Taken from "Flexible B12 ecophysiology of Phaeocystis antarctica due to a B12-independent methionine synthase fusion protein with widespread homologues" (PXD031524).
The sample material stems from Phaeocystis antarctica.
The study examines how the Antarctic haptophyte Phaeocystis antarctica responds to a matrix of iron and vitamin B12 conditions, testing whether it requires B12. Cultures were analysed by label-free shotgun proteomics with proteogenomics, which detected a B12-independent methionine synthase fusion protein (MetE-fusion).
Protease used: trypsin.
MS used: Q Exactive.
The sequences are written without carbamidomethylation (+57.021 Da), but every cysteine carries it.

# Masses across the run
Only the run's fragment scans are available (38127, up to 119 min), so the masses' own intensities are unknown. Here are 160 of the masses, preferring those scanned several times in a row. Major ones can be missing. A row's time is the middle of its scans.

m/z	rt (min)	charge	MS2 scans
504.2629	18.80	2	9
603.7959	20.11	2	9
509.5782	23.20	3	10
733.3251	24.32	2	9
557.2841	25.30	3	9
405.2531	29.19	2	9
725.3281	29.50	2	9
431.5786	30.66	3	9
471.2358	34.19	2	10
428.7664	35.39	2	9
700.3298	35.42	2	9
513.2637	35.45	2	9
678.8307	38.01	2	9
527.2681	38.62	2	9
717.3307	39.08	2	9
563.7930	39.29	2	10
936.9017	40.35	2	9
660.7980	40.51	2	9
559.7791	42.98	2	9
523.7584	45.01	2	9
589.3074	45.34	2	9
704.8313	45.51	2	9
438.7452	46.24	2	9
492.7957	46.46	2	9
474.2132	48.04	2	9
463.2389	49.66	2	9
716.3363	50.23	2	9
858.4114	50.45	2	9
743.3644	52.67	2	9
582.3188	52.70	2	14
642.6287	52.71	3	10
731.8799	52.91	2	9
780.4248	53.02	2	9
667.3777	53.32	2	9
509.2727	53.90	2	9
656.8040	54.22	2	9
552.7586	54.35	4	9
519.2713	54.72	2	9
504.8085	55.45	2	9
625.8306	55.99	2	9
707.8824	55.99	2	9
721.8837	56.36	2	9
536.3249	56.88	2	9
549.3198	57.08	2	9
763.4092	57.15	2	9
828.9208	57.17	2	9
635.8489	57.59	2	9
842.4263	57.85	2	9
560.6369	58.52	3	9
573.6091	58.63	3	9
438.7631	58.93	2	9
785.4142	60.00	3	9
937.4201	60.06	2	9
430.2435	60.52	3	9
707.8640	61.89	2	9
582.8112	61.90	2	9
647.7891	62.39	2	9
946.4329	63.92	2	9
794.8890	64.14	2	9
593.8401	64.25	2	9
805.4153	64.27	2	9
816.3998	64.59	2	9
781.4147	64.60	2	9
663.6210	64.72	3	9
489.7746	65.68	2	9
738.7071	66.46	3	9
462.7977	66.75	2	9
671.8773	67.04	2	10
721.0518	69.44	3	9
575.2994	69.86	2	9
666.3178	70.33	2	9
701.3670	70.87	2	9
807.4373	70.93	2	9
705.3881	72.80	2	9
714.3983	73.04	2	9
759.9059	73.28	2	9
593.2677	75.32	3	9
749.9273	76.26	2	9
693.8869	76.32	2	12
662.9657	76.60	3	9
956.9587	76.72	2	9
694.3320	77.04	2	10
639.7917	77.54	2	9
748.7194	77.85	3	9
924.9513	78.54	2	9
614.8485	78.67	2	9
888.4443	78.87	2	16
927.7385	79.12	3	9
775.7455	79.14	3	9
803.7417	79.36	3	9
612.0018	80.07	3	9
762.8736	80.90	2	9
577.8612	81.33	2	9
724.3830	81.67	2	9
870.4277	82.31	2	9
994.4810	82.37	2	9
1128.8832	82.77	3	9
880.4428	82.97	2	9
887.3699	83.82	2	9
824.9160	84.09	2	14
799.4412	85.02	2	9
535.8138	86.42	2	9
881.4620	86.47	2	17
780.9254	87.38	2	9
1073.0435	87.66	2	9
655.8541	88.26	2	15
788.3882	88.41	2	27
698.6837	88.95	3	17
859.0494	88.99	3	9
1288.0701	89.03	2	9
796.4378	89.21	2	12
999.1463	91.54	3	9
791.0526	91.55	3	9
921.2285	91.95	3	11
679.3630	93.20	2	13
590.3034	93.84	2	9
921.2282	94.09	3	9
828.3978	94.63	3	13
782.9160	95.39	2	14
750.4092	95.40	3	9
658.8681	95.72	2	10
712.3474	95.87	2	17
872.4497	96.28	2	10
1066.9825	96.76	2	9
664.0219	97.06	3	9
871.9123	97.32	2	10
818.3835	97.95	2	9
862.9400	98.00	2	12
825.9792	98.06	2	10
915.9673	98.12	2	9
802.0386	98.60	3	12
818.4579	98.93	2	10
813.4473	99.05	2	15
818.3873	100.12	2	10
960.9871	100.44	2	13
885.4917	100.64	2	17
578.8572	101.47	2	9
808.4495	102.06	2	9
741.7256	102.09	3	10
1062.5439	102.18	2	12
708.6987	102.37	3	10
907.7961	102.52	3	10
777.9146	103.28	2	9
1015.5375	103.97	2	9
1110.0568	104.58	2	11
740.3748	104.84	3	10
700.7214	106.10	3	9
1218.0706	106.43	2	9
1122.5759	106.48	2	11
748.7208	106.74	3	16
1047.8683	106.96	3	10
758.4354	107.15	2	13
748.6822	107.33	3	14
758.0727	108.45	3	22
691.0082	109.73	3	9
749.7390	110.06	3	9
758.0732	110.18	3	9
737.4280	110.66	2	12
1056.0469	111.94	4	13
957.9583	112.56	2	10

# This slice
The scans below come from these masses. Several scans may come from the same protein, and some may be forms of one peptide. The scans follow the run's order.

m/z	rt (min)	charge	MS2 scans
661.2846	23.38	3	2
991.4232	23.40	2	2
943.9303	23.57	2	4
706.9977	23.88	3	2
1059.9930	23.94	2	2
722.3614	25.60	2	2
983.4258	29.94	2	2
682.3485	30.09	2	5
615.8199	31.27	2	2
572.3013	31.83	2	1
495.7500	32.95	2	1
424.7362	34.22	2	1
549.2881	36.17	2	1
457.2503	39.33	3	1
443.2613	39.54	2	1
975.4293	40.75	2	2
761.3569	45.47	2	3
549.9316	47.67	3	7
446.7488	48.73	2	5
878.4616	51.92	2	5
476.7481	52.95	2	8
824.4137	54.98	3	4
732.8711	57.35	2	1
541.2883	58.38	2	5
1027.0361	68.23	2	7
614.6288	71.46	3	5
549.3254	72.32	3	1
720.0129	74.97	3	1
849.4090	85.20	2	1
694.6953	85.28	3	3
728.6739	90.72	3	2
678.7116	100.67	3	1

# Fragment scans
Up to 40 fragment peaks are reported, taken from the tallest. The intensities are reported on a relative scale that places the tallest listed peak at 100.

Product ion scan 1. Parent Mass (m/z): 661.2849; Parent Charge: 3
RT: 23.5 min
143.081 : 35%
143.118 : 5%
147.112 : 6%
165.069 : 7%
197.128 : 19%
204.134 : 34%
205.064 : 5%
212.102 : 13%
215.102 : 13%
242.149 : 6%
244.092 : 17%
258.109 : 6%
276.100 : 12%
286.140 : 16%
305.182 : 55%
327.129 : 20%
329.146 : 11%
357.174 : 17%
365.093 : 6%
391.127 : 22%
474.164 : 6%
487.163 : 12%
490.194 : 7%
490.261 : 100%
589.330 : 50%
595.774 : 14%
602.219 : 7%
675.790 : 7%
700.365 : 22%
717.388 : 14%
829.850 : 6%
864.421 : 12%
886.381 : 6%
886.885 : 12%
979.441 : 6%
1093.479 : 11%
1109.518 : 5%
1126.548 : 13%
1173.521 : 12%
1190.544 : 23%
Leading candidate: AAVDAGM[Oxidation]CPNDM[Oxidation]QVGQTGK
Match confidence: confident, 99%
Other contenders: none in contention
Peak identities:
143.081  b2
147.112  y1
204.134  y2
205.064  GM[Oxidation] internal
212.102  PN internal
215.102  VD internal
242.149  b3
244.092  DAG internal
276.100  M[Oxidation]Q internal
286.140  AVD internal
305.182  y3
327.129  PND internal
357.174  b4
365.093  GM[Oxidation]C internal
391.127  DM[Oxidation]Q internal
474.164  PNDM[Oxidation] internal
487.163  CPND internal
490.194  DM[Oxidation]QV internal
490.261  y5
589.330  y6
595.774  y11^2+
602.219  PNDM[Oxidation]Q internal
675.790  y12^2+
700.365  y7-NH3
717.388  y7
864.421  y8
979.441  y9
1126.548  y11-CH4SO
1173.521  y11-NH3
1190.544  y11

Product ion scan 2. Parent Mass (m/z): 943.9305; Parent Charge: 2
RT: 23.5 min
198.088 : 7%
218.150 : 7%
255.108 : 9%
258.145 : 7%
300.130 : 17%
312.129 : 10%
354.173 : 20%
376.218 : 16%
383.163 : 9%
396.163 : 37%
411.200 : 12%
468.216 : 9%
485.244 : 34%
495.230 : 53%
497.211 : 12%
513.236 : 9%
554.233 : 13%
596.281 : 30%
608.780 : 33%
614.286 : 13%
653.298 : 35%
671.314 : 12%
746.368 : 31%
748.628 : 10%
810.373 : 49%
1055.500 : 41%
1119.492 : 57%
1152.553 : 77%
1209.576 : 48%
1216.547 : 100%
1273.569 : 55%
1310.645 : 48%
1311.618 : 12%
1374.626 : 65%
Leading candidate: GGGGAGGVTGPPPDGM[Oxidation]TEGTAK
Match confidence: probable, 90%
Other contenders: none in contention
Peak identities:
218.150  y2
258.145  GVT internal
300.130  b5
376.218  y4
396.163  b7-H2O
485.244  a8
495.230  b8-H2O
513.236  b8
596.281  b9-H2O
608.780  y12^2+
614.286  b9
653.298  b10-H2O
671.314  b10
746.368  y8-CH4SO
810.373  y8
1055.500  y11-CH4SO
1119.492  y11
1152.553  y12-CH4SO
1209.576  y13-CH4SO
1216.547  y12
1273.569  y13
1374.626  y14

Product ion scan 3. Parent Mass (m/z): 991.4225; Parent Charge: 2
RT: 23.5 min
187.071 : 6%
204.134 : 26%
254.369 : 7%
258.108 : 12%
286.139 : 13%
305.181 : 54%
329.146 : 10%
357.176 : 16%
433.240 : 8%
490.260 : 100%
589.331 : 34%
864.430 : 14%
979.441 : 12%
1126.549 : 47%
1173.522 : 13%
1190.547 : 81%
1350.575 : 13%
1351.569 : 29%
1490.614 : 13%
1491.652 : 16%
Same neutral mass as scan 1, at another charge and at about the same time. Shared peaks include scan 1's b4, y2, y3, y5, y6, y8, y9 and y11.
Leading candidate: AAVDAGM[Oxidation]CPNDM[Oxidation]QVGQTGK
Match confidence: confident, 99%
Other contenders: none in contention
Peak identities:
187.071  DA internal
204.134  y2
286.139  AVD internal
305.181  y3
357.176  b4
433.240  y4
490.260  y5
589.331  y6
864.430  y8
979.441  y9
1126.549  y11-CH4SO
1173.522  y11-NH3
1190.547  y11
1350.575  y12

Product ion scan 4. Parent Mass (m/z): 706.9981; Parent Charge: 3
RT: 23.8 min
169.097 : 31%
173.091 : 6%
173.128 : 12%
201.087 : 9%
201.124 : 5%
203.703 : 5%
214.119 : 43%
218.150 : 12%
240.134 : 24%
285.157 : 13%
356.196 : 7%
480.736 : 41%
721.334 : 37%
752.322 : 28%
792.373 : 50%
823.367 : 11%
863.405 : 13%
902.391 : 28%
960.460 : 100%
Leading candidate: AAAAAEGDTATGATPAASTDAEAK
Match confidence: probable, 90%
Other contenders: none in contention
Peak identities:
169.097  PA internal
173.091  TA internal
201.087  AE internal
201.124  y2-NH3
214.119  b3
218.150  y2
240.134  PAA internal
285.157  b4
356.196  b5
480.736  y10^2+
721.334  y7
792.373  y8
863.405  y9
960.460  y10

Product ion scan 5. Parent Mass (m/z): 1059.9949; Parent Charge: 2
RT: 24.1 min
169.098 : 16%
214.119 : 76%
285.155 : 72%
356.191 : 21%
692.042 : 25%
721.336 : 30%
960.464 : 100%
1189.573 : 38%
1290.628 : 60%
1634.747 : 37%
The same neutral mass as scan 4, at another charge and at about the same time. Recurring here: that scan's b3, b4, b5, y7 and y10.
Leading candidate: AAAAAEGDTATGATPAASTDAEAK
Match confidence: probable, 90%
Other contenders: none in contention
Peak identities:
169.098  PA internal
214.119  b3
285.155  b4
356.191  b5
721.336  y7
960.464  y10
1189.573  y13
1290.628  y14
1634.747  y18

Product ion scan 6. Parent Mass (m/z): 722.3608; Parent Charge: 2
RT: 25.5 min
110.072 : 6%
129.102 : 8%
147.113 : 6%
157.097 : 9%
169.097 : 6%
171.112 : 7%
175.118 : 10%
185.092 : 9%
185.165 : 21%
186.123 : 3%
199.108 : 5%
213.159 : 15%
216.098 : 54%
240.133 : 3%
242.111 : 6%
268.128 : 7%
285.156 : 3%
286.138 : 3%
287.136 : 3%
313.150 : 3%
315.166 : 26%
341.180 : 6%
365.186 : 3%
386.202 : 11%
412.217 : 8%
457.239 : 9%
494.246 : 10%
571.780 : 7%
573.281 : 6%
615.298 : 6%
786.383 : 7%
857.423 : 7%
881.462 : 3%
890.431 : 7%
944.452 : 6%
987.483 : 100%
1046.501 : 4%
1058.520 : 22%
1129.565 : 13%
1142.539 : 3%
Leading candidate: TNVAAPGGTNVASER
Match confidence: probable, 90%
Other contenders: none in contention
Peak identities:
169.097  AP internal
171.112  VA internal
175.118  y1
216.098  b2
240.133  AAP internal
285.156  NVA internal
287.136  y2-NH3
313.150  PGGT internal
315.166  b3
386.202  b4
457.239  b5
494.246  y10^2+
890.431  y9
987.483  y10
1058.520  y11
1129.565  y12

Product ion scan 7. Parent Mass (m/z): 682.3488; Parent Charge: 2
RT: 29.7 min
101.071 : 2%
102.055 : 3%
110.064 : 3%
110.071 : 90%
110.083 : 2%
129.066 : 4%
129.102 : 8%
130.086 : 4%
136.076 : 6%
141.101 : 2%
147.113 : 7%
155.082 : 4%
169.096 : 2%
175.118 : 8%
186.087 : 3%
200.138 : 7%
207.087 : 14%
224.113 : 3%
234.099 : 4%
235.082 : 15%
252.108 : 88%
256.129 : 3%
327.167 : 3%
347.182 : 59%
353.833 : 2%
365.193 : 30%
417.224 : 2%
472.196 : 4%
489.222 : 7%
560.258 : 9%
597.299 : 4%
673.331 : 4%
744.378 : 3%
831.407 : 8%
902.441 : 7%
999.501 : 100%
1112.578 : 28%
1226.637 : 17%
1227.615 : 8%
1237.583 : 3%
Leading candidate: MAGQATIASARMR
Match confidence: possible, 60%
Other contenders: none in contention
Peak identities:
101.071  immonium Q
175.118  y1
560.258  b6
673.331  b7
744.378  b8
831.407  b9
902.441  b10

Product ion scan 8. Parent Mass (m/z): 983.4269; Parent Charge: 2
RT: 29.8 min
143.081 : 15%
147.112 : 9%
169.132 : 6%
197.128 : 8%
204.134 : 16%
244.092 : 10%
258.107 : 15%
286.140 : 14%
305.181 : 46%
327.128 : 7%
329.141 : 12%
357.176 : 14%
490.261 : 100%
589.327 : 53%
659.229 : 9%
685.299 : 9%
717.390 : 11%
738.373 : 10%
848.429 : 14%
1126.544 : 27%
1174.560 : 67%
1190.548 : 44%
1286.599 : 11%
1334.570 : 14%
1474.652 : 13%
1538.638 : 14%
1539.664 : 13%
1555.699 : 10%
Relative to scan 3, this peptide measures about 15.99 Da lighter. Recurring here: scan 3's b4, y2, y3, y5 and y6. Shifted by that mass: that scan's y8 to 848.429, y11 to 1174.560, y12 to 1334.570.
Leading candidate: AAVDAGM[Oxidation]CPNDMQVGQTGK
Match confidence: confident, 98%
Other contenders: none in contention
Peak identities:
143.081  b2
147.112  y1
204.134  y2
244.092  DAG internal
286.140  AVD internal
305.181  y3
327.128  PND internal
357.176  b4
490.261  y5
589.327  y6
685.299  PNDMQV internal
717.390  y7
848.429  y8
1174.560  y11
1334.570  y12
1538.638  y14

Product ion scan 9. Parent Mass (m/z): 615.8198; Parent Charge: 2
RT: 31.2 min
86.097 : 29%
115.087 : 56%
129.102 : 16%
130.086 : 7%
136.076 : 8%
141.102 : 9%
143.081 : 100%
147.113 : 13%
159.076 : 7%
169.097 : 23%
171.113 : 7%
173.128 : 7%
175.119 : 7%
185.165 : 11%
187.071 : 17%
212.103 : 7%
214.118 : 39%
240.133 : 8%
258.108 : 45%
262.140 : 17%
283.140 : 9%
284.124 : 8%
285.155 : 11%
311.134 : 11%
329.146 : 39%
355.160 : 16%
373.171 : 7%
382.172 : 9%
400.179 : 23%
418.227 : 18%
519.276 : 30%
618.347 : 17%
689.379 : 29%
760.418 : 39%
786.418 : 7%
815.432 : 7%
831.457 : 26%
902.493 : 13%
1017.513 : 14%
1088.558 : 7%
Leading candidate: AAADAAAAVTGVDK
Match confidence: confident, 99%
Other contenders: none in contention
Peak identities:
115.087  a2
129.102  y1-H2O
130.086  y1-NH3
143.081  b2
147.113  y1
159.076  TG internal
171.113  AV internal
187.071  AD internal
214.118  b3
258.108  AAD internal
262.140  y2
285.155  AAAA internal
311.134  b4-H2O
329.146  b4
373.171  TGVD internal
382.172  b5-H2O
400.179  b5
418.227  y4
519.276  y5
618.347  y6
689.379  y7
760.418  y8
831.457  y9
902.493  y10
1017.513  y11
1088.558  y12

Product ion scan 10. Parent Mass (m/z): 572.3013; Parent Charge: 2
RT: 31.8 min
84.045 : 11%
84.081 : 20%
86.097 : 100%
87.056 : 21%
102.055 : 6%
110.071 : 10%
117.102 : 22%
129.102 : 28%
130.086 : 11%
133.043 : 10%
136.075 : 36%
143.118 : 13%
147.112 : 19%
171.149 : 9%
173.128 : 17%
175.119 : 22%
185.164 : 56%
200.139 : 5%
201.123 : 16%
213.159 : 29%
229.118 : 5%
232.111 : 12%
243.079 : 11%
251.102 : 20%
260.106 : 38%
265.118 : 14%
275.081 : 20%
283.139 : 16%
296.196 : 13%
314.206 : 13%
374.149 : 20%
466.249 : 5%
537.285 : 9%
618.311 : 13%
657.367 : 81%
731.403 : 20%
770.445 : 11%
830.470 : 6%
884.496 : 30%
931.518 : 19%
Leading candidate: VCNLPANSLR
Match confidence: probable, 90%
Other contenders: none in contention
Peak identities:
86.097  immonium L/I
87.056  immonium N
133.043  immonium C(cam)
175.119  y1
232.111  a2
260.106  b2
283.139  PAN internal
374.149  b3
657.367  y6
770.445  y7
884.496  y8

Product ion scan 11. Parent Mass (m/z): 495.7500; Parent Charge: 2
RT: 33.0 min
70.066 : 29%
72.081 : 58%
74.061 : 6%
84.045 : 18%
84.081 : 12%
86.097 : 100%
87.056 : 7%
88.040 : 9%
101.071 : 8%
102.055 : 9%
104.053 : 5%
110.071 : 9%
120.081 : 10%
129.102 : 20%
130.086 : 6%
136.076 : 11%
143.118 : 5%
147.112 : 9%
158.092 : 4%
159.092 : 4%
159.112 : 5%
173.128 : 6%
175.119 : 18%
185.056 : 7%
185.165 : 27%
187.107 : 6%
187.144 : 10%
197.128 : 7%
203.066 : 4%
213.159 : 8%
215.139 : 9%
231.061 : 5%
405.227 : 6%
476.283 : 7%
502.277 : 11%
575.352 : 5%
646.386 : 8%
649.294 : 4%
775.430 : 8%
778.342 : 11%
Leading candidate: VLEEDMVR
Match confidence: confident, 98%
Other contenders: none in contention
Peak identities:
72.081  immonium V
84.045  immonium E-H2O
86.097  immonium L/I
88.040  immonium D
102.055  immonium E
104.053  immonium M
158.092  y1-NH3
175.119  y1
185.165  a2
213.159  b2
405.227  y3
649.294  y5
778.342  y6

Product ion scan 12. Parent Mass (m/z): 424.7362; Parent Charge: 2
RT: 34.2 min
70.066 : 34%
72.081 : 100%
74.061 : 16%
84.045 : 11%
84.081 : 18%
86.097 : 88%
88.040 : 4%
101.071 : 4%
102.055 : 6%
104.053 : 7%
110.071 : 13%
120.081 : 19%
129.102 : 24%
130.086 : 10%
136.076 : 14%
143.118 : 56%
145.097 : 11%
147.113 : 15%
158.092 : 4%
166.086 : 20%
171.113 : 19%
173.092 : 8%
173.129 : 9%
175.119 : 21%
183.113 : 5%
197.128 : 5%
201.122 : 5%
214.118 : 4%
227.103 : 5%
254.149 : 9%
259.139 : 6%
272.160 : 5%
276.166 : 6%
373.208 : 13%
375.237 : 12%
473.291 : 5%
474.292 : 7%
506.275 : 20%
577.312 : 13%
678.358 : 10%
Leading candidate: GLTAMVTR
Match confidence: confident, 99%
Other contenders: none in contention
Peak identities:
72.081  immonium V
74.061  immonium T
86.097  immonium L/I
104.053  immonium M
143.118  a2
145.097  TA-CO internal
158.092  y1-NH3
171.113  b2
173.092  TA internal
173.129  VT-CO internal
175.119  y1
183.113  VT-H2O internal
201.122  VT internal
254.149  b3-H2O
259.139  y2-NH3
272.160  b3
276.166  y2
375.237  y3
506.275  y4
577.312  y5
678.358  y6

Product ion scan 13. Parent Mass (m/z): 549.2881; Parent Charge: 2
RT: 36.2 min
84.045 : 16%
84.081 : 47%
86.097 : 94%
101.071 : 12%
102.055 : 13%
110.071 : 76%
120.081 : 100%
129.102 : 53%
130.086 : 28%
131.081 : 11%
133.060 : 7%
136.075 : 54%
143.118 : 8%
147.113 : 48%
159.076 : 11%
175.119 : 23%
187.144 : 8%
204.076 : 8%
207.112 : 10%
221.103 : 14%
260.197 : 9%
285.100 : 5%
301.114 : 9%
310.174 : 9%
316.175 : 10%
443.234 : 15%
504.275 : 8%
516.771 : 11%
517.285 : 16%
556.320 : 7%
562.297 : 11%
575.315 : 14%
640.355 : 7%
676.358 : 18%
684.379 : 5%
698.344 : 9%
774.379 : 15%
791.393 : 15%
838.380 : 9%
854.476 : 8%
Leading candidate: DQGLQLPGNR
Match confidence: probable, 85%
Other contenders: none in contention
Peak identities:
84.045  immonium Q-NH3
86.097  immonium L/I
101.071  immonium Q
175.119  y1
301.114  b3
443.234  y4
556.320  y5
684.379  y6
854.476  y8

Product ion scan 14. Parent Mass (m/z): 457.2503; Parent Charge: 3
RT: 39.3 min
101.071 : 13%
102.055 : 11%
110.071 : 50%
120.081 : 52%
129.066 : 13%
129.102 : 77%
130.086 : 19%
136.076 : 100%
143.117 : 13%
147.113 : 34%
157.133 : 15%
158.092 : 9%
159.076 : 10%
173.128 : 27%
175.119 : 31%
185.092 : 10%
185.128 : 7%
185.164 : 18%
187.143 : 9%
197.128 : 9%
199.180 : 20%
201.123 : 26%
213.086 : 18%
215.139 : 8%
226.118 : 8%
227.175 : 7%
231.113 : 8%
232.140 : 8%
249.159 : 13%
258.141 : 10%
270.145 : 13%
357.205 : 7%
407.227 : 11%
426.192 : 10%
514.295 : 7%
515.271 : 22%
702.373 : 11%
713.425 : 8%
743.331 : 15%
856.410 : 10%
Leading candidate: LSSLIIGEHDGTK
Match confidence: probable, 90%
Other contenders: none in contention
Peak identities:
102.055  immonium E
110.071  immonium H
129.102  y1-H2O
130.086  y1-NH3
147.113  y1
173.128  a2
201.123  b2
270.145  b3-H2O
743.331  y7
856.410  y8

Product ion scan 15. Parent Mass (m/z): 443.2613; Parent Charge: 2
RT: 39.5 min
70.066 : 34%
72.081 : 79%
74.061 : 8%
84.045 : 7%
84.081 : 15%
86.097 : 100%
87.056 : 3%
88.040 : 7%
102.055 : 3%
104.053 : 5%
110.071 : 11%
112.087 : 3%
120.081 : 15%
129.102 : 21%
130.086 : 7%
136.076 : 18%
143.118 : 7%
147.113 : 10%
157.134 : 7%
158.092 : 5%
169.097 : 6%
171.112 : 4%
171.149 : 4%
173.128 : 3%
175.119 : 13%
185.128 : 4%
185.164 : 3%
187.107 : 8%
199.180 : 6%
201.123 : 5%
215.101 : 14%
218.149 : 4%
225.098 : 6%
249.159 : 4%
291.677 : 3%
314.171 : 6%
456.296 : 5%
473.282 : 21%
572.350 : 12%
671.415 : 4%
Leading candidate: VDVVGLAGR
Match confidence: probable, 95%
Other contenders: none in contention
Peak identities:
72.081  immonium V
86.097  immonium L/I
88.040  immonium D
112.087  immonium R-NH3
143.118  GL-CO internal
157.134  LA-CO internal
158.092  y1-NH3
171.112  GL internal
175.119  y1
185.128  LA internal
187.107  a2
215.101  b2
314.171  b3
473.282  y5
572.350  y6
671.415  y7

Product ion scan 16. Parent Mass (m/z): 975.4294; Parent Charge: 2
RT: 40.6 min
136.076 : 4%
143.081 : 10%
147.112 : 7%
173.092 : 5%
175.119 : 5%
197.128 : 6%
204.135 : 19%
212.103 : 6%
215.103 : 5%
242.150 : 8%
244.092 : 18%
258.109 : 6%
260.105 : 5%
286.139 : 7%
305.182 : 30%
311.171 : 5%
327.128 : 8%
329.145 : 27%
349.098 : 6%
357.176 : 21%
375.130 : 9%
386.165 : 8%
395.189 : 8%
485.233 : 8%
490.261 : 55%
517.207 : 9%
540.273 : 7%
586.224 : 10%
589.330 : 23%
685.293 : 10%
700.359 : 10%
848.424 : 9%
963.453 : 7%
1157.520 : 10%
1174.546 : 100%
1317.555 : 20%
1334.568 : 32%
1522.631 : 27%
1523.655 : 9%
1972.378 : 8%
Compared with scan 8, this peptide measures about 16.00 Da lighter. Recurring here: scan 8's y1, y2, y3, y5, y6, y8, y11 and y12. Shifted by that mass: scan 8's y14 to 1522.631.
Leading candidate: AAVDAGMCPNDMQVGQTGK
Match confidence: confident, 99%
Other contenders: none in contention
Peak identities:
143.081  b2
147.112  y1
204.135  y2
212.103  PN internal
215.103  VD internal
242.150  b3
244.092  DAG internal
260.105  MQ internal
286.139  AVD internal
305.182  y3
327.128  PND internal
349.098  GMC internal
357.176  b4
375.130  DMQ internal
485.233  b6
490.261  y5
586.224  PNDMQ internal
589.330  y6
685.293  PNDMQV internal
700.359  y7-NH3
848.424  y8
963.453  y9
1157.520  y11-NH3
1174.546  y11
1317.555  y12-NH3
1334.568  y12
1522.631  y14

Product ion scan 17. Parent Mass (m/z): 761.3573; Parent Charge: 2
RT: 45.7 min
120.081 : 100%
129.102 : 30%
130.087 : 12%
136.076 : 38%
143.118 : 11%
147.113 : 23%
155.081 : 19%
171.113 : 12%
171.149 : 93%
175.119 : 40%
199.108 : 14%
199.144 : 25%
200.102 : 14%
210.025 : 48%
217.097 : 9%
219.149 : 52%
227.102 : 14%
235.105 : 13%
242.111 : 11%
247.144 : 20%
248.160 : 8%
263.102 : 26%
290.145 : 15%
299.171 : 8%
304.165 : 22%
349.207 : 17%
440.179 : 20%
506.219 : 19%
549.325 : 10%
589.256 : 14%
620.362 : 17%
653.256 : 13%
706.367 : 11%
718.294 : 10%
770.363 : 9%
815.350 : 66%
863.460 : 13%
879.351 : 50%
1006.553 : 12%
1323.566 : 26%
Leading candidate: VVDDDDGWATVTTK
Match confidence: confident, 99%
Other contenders: none in contention
Peak identities:
129.102  y1-H2O
130.087  y1-NH3
147.113  y1
171.149  a2
199.144  b2
248.160  y2
349.207  y3
549.325  y5
620.362  y6
863.460  y8
1323.566  y12

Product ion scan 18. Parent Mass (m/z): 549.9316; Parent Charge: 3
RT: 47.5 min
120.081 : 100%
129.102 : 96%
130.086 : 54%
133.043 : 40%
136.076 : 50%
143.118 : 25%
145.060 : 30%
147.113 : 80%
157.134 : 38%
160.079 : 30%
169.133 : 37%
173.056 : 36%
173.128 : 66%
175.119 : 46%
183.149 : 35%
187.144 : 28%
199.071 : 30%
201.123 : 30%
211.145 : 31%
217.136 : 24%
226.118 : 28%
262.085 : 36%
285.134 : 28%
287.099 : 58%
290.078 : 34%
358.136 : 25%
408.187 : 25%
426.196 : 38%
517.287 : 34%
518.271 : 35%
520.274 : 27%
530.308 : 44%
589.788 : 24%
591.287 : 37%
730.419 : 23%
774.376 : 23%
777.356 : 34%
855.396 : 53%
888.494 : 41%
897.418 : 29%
Leading candidate: DGNALCEGTTVHFVK
Match confidence: confident, 99%
Other contenders: none in contention
Peak identities:
120.081  immonium F
129.102  y1-H2O
130.086  y1-NH3
133.043  immonium C(cam)
145.060  a2
147.113  y1
173.056  b2
287.099  b3
358.136  b4
530.308  y4
730.419  y6
888.494  y8

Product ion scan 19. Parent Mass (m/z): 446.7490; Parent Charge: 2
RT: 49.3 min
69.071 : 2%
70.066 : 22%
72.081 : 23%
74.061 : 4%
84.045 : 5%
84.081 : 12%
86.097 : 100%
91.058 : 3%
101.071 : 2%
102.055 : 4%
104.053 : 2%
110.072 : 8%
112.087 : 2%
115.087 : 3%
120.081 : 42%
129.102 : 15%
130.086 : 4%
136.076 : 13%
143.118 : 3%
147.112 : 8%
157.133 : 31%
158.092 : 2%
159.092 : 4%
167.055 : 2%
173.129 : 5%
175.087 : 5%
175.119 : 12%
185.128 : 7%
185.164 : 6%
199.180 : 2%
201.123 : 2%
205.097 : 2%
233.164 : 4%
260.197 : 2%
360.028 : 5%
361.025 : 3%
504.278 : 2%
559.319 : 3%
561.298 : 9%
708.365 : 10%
Leading candidate: AIFGSIER
Match confidence: confident, 98%
Other contenders: none in contention
Peak identities:
84.045  immonium E-H2O
86.097  immonium L/I
102.055  immonium E
112.087  immonium R-NH3
120.081  immonium F
157.133  a2
158.092  y1-NH3
173.129  SI-CO internal
175.119  y1
185.128  b2
201.123  SI internal
205.097  FG internal
504.278  y4
561.298  y5
708.365  y6

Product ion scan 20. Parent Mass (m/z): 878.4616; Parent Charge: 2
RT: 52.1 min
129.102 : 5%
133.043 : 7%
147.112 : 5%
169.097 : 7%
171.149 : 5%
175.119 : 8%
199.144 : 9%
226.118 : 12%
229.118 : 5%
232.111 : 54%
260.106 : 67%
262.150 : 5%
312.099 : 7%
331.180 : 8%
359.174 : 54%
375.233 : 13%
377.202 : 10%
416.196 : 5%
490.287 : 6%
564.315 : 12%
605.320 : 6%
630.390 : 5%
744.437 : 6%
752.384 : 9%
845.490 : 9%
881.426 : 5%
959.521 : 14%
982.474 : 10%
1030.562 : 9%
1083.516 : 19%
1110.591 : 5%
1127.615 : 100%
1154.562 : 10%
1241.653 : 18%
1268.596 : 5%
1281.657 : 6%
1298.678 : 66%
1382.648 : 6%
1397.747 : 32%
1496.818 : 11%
Leading candidate: CVVVGNPANTNAAILSR
Match confidence: confident, 99%
Other contenders: none in contention
Peak identities:
133.043  a1
169.097  PA internal
171.149  VV-CO internal
175.119  y1
199.144  VV internal
232.111  a2
260.106  b2
262.150  y2
331.180  a3
359.174  b3
375.233  y3
564.315  y11^2+
630.390  y6
744.437  y7
845.490  y8
959.521  y9
1030.562  y10
1110.591  y11-NH3
1127.615  y11
1241.653  y12
1268.596  b13
1281.657  y13-NH3
1298.678  y13
1397.747  y14
1496.818  y15

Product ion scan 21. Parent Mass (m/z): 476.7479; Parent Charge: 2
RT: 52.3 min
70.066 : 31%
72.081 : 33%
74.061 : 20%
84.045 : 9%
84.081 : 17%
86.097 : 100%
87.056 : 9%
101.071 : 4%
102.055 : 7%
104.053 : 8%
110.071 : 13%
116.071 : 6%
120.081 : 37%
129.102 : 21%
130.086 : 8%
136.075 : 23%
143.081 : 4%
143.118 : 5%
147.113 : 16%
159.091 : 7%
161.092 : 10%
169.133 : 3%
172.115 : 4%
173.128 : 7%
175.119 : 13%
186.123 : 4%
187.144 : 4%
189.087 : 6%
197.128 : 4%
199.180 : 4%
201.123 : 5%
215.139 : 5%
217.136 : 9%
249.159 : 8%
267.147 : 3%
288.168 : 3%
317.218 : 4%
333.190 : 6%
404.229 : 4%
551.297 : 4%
Leading candidate: no peptide assigned

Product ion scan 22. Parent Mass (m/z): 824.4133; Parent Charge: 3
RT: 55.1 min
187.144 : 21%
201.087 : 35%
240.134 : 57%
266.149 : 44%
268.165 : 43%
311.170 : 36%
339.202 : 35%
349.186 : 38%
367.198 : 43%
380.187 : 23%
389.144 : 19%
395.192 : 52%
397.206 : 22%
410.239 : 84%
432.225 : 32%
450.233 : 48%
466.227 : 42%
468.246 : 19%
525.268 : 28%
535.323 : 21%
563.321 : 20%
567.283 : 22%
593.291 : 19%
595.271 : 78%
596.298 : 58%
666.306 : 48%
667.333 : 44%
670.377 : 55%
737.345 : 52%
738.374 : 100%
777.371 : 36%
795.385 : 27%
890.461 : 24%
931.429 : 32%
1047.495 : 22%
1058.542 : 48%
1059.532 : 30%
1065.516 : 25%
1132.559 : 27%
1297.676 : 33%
Leading candidate: AAPAVEQAPPAEAEAAPETPPATTIA
Match confidence: probable, 90%
Other contenders: none in contention
Peak identities:
240.134  b3
266.149  APP internal
268.165  PAV internal
311.170  b4
339.202  APAV internal
367.198  TPPA internal
395.192  PPAE internal
397.206  PAVE internal
410.239  b5
466.227  PPAEA internal
468.246  PPATT internal
525.268  PAVEQ internal
593.291  PETPPA internal
595.271  PPAEAE internal
596.298  PAVEQA internal
667.333  b7
670.377  y7
738.374  b8
1132.559  b12

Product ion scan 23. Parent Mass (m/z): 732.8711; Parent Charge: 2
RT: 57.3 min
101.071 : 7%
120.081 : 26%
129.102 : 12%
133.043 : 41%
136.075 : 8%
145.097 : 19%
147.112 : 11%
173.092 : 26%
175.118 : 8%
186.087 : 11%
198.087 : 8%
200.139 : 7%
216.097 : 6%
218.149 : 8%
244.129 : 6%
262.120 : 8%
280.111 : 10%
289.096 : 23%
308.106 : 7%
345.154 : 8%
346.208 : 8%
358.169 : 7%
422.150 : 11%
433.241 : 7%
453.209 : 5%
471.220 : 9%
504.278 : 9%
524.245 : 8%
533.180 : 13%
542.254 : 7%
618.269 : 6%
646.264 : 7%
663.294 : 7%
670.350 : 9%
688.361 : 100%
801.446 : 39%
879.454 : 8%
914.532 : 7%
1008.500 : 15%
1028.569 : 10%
Leading candidate: TAANVEDAFINTAK
Match confidence: confident, 99%
Other contenders: none in contention
Peak identities:
120.081  immonium F
129.102  y1-H2O
145.097  a2
147.112  y1
173.092  b2
200.139  y2-H2O
218.149  y2
244.129  b3
358.169  b4
433.241  y4
879.454  y8
1008.500  y9
Probably co-isolated: GACFNIIPSGTGAAK, charge 2, m/z 732.37; its peaks: b3 289.096, y4 346.208, y6 504.278, b6 663.294, y8 688.361, y9 801.446, y10 914.532, y11 1028.569

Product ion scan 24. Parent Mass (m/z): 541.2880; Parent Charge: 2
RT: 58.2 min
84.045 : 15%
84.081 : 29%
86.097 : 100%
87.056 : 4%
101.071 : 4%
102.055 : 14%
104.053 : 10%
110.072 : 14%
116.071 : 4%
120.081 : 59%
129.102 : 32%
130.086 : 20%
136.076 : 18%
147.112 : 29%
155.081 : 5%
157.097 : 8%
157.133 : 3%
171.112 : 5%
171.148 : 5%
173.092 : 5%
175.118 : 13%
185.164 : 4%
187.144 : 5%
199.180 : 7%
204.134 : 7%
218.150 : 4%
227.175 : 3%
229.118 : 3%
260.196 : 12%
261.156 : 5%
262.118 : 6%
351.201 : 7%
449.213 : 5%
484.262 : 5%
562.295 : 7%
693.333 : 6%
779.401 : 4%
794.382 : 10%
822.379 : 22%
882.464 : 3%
Leading candidate: unknown

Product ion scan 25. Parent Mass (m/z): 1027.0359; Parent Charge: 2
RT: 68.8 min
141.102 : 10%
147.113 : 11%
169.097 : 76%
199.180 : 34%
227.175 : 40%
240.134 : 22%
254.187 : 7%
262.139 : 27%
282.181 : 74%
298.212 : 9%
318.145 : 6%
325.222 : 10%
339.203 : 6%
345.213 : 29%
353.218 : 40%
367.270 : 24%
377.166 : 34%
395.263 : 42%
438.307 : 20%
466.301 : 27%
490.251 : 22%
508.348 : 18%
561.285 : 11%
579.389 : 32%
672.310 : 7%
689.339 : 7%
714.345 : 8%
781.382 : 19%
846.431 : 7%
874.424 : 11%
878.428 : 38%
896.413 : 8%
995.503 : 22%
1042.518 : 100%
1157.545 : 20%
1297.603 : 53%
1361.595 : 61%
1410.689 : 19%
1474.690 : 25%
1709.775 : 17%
Leading candidate: no confident match

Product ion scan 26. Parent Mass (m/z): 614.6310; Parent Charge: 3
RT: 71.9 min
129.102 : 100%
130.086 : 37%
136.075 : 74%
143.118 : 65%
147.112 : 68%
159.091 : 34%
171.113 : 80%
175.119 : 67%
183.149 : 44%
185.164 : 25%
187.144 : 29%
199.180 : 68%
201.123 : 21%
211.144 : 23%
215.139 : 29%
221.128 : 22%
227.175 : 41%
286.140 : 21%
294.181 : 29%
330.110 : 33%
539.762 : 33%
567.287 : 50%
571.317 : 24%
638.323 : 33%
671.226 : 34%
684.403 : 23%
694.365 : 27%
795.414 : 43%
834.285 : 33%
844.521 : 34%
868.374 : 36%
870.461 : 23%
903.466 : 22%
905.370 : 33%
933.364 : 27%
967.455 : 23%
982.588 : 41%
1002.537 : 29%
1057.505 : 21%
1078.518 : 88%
Leading candidate: VAVDMTFPLDDAPEGHK
Match confidence: probable, 90%
Other contenders: none in contention
Peak identities:
129.102  y1-H2O
130.086  y1-NH3
143.118  a2
147.112  y1
171.113  b2
286.140  AVD internal
539.762  y10^2+
567.287  y5
638.323  y6
868.374  y8
1078.518  y10

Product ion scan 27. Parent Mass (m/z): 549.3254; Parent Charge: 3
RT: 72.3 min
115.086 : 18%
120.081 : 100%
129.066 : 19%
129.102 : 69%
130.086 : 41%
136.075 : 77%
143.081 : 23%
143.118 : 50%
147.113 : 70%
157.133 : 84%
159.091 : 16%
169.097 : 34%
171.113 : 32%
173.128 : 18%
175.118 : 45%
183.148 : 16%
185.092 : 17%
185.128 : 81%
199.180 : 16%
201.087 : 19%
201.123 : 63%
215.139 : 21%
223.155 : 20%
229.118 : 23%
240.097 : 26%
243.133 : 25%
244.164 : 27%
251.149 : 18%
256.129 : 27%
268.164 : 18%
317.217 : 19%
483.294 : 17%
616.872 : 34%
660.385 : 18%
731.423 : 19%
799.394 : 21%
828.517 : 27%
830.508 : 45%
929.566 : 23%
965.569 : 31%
Leading candidate: LAAASPAVHALVLDAVK
Match confidence: probable, 90%
Other contenders: none in contention
Peak identities:
129.102  y1-H2O
130.086  y1-NH3
147.113  y1
157.133  a2
185.128  b2
256.129  ASP internal
268.164  PAV internal
317.217  y3
483.294  y9^2+
616.872  y12^2+
660.385  y13^2+
731.423  y15^2+
828.517  y8
965.569  y9

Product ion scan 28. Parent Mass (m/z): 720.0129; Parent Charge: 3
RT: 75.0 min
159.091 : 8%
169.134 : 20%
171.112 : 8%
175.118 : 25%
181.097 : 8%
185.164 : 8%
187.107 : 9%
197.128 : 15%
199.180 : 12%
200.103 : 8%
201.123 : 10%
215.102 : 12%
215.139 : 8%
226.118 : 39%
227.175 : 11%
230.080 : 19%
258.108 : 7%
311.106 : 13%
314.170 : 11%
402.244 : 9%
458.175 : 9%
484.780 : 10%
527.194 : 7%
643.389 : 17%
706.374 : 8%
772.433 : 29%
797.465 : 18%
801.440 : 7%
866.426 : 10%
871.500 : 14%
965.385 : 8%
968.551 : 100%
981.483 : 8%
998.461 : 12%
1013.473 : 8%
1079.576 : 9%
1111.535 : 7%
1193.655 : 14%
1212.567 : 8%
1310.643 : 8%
Leading candidate: no peptide assigned

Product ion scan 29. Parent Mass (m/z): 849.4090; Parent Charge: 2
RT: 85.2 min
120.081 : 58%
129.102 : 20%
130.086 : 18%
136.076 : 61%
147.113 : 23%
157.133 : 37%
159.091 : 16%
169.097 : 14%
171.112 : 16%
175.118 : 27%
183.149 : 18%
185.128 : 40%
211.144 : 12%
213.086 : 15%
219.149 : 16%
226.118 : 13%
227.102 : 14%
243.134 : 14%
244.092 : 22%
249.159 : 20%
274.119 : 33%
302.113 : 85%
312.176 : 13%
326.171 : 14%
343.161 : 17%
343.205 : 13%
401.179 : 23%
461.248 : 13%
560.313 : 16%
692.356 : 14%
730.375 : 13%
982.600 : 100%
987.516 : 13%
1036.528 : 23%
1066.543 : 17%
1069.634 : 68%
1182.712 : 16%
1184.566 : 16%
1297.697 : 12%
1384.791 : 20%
Leading candidate: DWVLGTGDGFVSM[Oxidation]AVK
Match confidence: probable, 90%
Other contenders: none in contention
Peak identities:
120.081  immonium F
129.102  y1-H2O
130.086  y1-NH3
147.113  y1
159.091  immonium W
274.119  a2
302.113  b2
401.179  b3
1184.566  y12

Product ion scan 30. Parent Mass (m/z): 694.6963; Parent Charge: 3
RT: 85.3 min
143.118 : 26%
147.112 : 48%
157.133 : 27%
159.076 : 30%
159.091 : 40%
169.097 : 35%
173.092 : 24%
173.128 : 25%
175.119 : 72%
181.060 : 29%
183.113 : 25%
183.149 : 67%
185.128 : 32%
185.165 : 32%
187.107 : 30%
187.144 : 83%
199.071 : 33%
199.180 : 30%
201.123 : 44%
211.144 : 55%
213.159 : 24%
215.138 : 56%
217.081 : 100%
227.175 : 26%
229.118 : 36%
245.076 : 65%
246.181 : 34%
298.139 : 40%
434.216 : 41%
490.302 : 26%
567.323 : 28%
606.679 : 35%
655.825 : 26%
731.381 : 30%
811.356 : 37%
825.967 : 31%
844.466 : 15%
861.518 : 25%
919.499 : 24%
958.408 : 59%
Leading candidate: DESTFMRPIYAGNALAVVK
Match confidence: possible, 60%
Other contenders: none in contention
Peak identities:
147.112  y1
173.128  y3^2+
217.081  a2
245.076  b2
246.181  y2
919.499  y17^2+

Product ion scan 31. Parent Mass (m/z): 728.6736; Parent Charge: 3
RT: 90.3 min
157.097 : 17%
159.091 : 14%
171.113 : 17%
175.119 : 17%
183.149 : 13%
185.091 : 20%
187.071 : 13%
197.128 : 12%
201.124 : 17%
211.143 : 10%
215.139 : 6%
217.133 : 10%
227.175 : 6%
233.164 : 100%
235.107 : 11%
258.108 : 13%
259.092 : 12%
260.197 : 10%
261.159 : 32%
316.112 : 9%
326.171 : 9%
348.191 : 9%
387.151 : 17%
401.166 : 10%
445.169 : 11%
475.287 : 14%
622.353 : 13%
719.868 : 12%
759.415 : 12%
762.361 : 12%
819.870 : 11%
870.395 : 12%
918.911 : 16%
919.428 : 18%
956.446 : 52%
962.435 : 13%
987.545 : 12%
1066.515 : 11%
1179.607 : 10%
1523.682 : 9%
Leading candidate: FISPTDGGDDLFCHFSQIK
Match confidence: confident, 99%
Other contenders: none in contention
Peak identities:
157.097  SP-CO internal
185.091  SP internal
201.124  IS internal
233.164  a2
235.107  FS internal
260.197  y2
261.159  b2
348.191  b3
401.166  SPTD internal
475.287  y4
622.353  y5
759.415  y6
762.361  y13^2+
819.870  y14^2+
870.395  y15^2+
918.911  y16^2+
919.428  y7
962.435  y17^2+
1066.515  y8
1179.607  y9
1523.682  y13

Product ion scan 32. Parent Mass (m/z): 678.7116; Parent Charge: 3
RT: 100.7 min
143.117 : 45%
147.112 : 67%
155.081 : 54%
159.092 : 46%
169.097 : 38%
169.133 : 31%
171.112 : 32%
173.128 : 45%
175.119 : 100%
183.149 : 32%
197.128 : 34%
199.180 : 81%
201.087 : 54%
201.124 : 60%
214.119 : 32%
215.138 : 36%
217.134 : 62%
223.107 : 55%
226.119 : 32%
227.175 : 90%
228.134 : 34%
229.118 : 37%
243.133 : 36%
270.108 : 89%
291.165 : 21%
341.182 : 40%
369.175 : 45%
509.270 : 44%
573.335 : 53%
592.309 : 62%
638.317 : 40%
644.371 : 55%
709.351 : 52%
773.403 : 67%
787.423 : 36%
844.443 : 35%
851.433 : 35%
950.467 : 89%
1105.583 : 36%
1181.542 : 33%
Leading candidate: LLLPPTAAAEAAAAEAAAAAAAK
Match confidence: probable, 90%
Other contenders: none in contention
Peak identities:
147.112  y1
199.180  a2
201.124  y2-NH3
214.119  AAA internal
227.175  b2
341.182  PTAA internal
509.270  PPTAAA internal
573.335  y7
644.371  y8
844.443  y10

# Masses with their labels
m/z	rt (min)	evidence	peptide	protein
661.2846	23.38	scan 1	AAVDAGM[Oxidation]CPNDM[Oxidation]QVGQTGK	Electron transfer flavoprotein alpha/beta-subunit N-terminal domain-containing protein (A0A7S0F3M5)
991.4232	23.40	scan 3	AAVDAGM[Oxidation]CPNDM[Oxidation]QVGQTGK	Electron transfer flavoprotein alpha/beta-subunit N-terminal domain-containing protein (A0A7S0F3M5)
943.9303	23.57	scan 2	GGGGAGGVTGPPPDGM[Oxidation]TEGTAK	CSD domain-containing protein (A0A7S0E1C4)
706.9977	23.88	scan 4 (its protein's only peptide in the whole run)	AAAAAEGDTATGATPAASTDAEAK	histone deacetylase (A0A7S0ND26) (rests on one peptide)
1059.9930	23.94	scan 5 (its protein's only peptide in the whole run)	AAAAAEGDTATGATPAASTDAEAK	histone deacetylase (A0A7S0ND26) (rests on one peptide)
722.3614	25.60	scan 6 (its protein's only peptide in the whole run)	TNVAAPGGTNVASER	Protein kinase domain-containing protein (A0A7S0E278) (rests on one peptide)
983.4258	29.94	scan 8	AAVDAGM[Oxidation]CPNDMQVGQTGK	Electron transfer flavoprotein alpha/beta-subunit N-terminal domain-containing protein (A0A7S0F3M5)
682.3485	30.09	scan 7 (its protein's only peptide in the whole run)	MAGQATIASARMR (uncertain)	GP-PDE domain-containing protein (A0A7S0ES57), if the peptide is right (rests on one peptide)
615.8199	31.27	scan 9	AAADAAAAVTGVDK	Electron transfer flavoprotein alpha/beta-subunit N-terminal domain-containing protein (A0A7S0F3M5)
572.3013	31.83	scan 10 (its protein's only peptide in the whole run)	VCNLPANSLR	Uncharacterized protein (A0A7S0HCQ7) (rests on one peptide)
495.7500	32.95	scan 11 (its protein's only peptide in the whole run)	VLEEDMVR	Acetyl-CoA carboxylase (A0A7S0EX54) (rests on one peptide)
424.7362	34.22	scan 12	GLTAMVTR	30S ribosomal protein S15 (A0A7S0EHK2)
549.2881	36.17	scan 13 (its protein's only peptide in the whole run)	DQGLQLPGNR	Protein kinase domain-containing protein (A0A7S0EVW3) (rests on one peptide)
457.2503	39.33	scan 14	LSSLIIGEHDGTK	Electron transfer flavoprotein alpha/beta-subunit N-terminal domain-containing protein (A0A7S0F3M5)
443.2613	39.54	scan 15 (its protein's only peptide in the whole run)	VDVVGLAGR	26S proteasome non-ATPase regulatory subunit RPN1 C-terminal domain-containing protein (A0A7S0HML4) (rests on one peptide)
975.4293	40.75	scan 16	AAVDAGMCPNDMQVGQTGK	Electron transfer flavoprotein alpha/beta-subunit N-terminal domain-containing protein (A0A7S0F3M5)
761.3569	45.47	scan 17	VVDDDDGWATVTTK	Uncharacterized protein (A0A7S0ESU8)
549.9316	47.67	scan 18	DGNALCEGTTVHFVK	CSD domain-containing protein (A0A7S0E1C4)
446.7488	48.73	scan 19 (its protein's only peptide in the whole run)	AIFGSIER	Threonyl-tRNA synthetase (A0A7S0HID3) (rests on one peptide)
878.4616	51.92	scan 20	CVVVGNPANTNAAILSR	Malate dehydrogenase (A0A7S0EDJ7)
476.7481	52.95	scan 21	unknown	-
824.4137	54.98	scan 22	AAPAVEQAPPAEAEAAPETPPATTIA	Uncharacterized protein (A0A7S0ER98)
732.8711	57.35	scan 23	TAANVEDAFINTAK	Uncharacterized protein (A0A7S0DZC7)
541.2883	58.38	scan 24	unknown	-
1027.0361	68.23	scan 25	unknown	-
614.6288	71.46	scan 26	VAVDMTFPLDDAPEGHK	Enoyl reductase (ER) domain-containing protein (A0A7S0EQV0)
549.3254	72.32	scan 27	LAAASPAVHALVLDAVK	Uncharacterized protein (A0A7S0ESU8)
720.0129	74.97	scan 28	unknown	-
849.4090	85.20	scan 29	DWVLGTGDGFVSM[Oxidation]AVK	Malate dehydrogenase (A0A7S0EDJ7)
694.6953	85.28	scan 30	DESTFMRPIYAGNALAVVK (uncertain)	Electron transfer flavoprotein alpha/beta-subunit N-terminal domain-containing protein (A0A7S0F3M5), if the peptide is right
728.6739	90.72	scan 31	FISPTDGGDDLFCHFSQIK	CSD domain-containing protein (A0A7S0E1C4)
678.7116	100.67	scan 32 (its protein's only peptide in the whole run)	LLLPPTAAAEAAAAEAAAAAAAK	Uncharacterized protein (A0A7S0EX10) (rests on one peptide)

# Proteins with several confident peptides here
- Scans 1, 3, 8, 9, 14 and 16: 3 peptides of Electron transfer flavoprotein alpha/beta-subunit N-terminal domain-containing protein (PANT1444_LOCUS16932, A0A7S0F3M5). These scans cover residues 29-41, 70-83 and 258-276 of its 339 residues. Scan 30 may belong here too.
- Scans 2, 18 and 31: 3 peptides of CSD domain-containing protein (PANT1444_LOCUS2138, A0A7S0E1C4). These scans cover residues 40-61 and 71-104 of its 138 residues.
- Scans 17 and 27: 2 peptides of Uncharacterized protein (PANT1444_LOCUS12415, A0A7S0ESU8). These scans cover residues 79-95 and 267-280 of its 361 residues.
- Scans 20 and 29: 2 peptides of Malate dehydrogenase (PANT1444_LOCUS6651, A0A7S0EDJ7). These scans cover residues 134-150 and 260-275 of its 334 residues.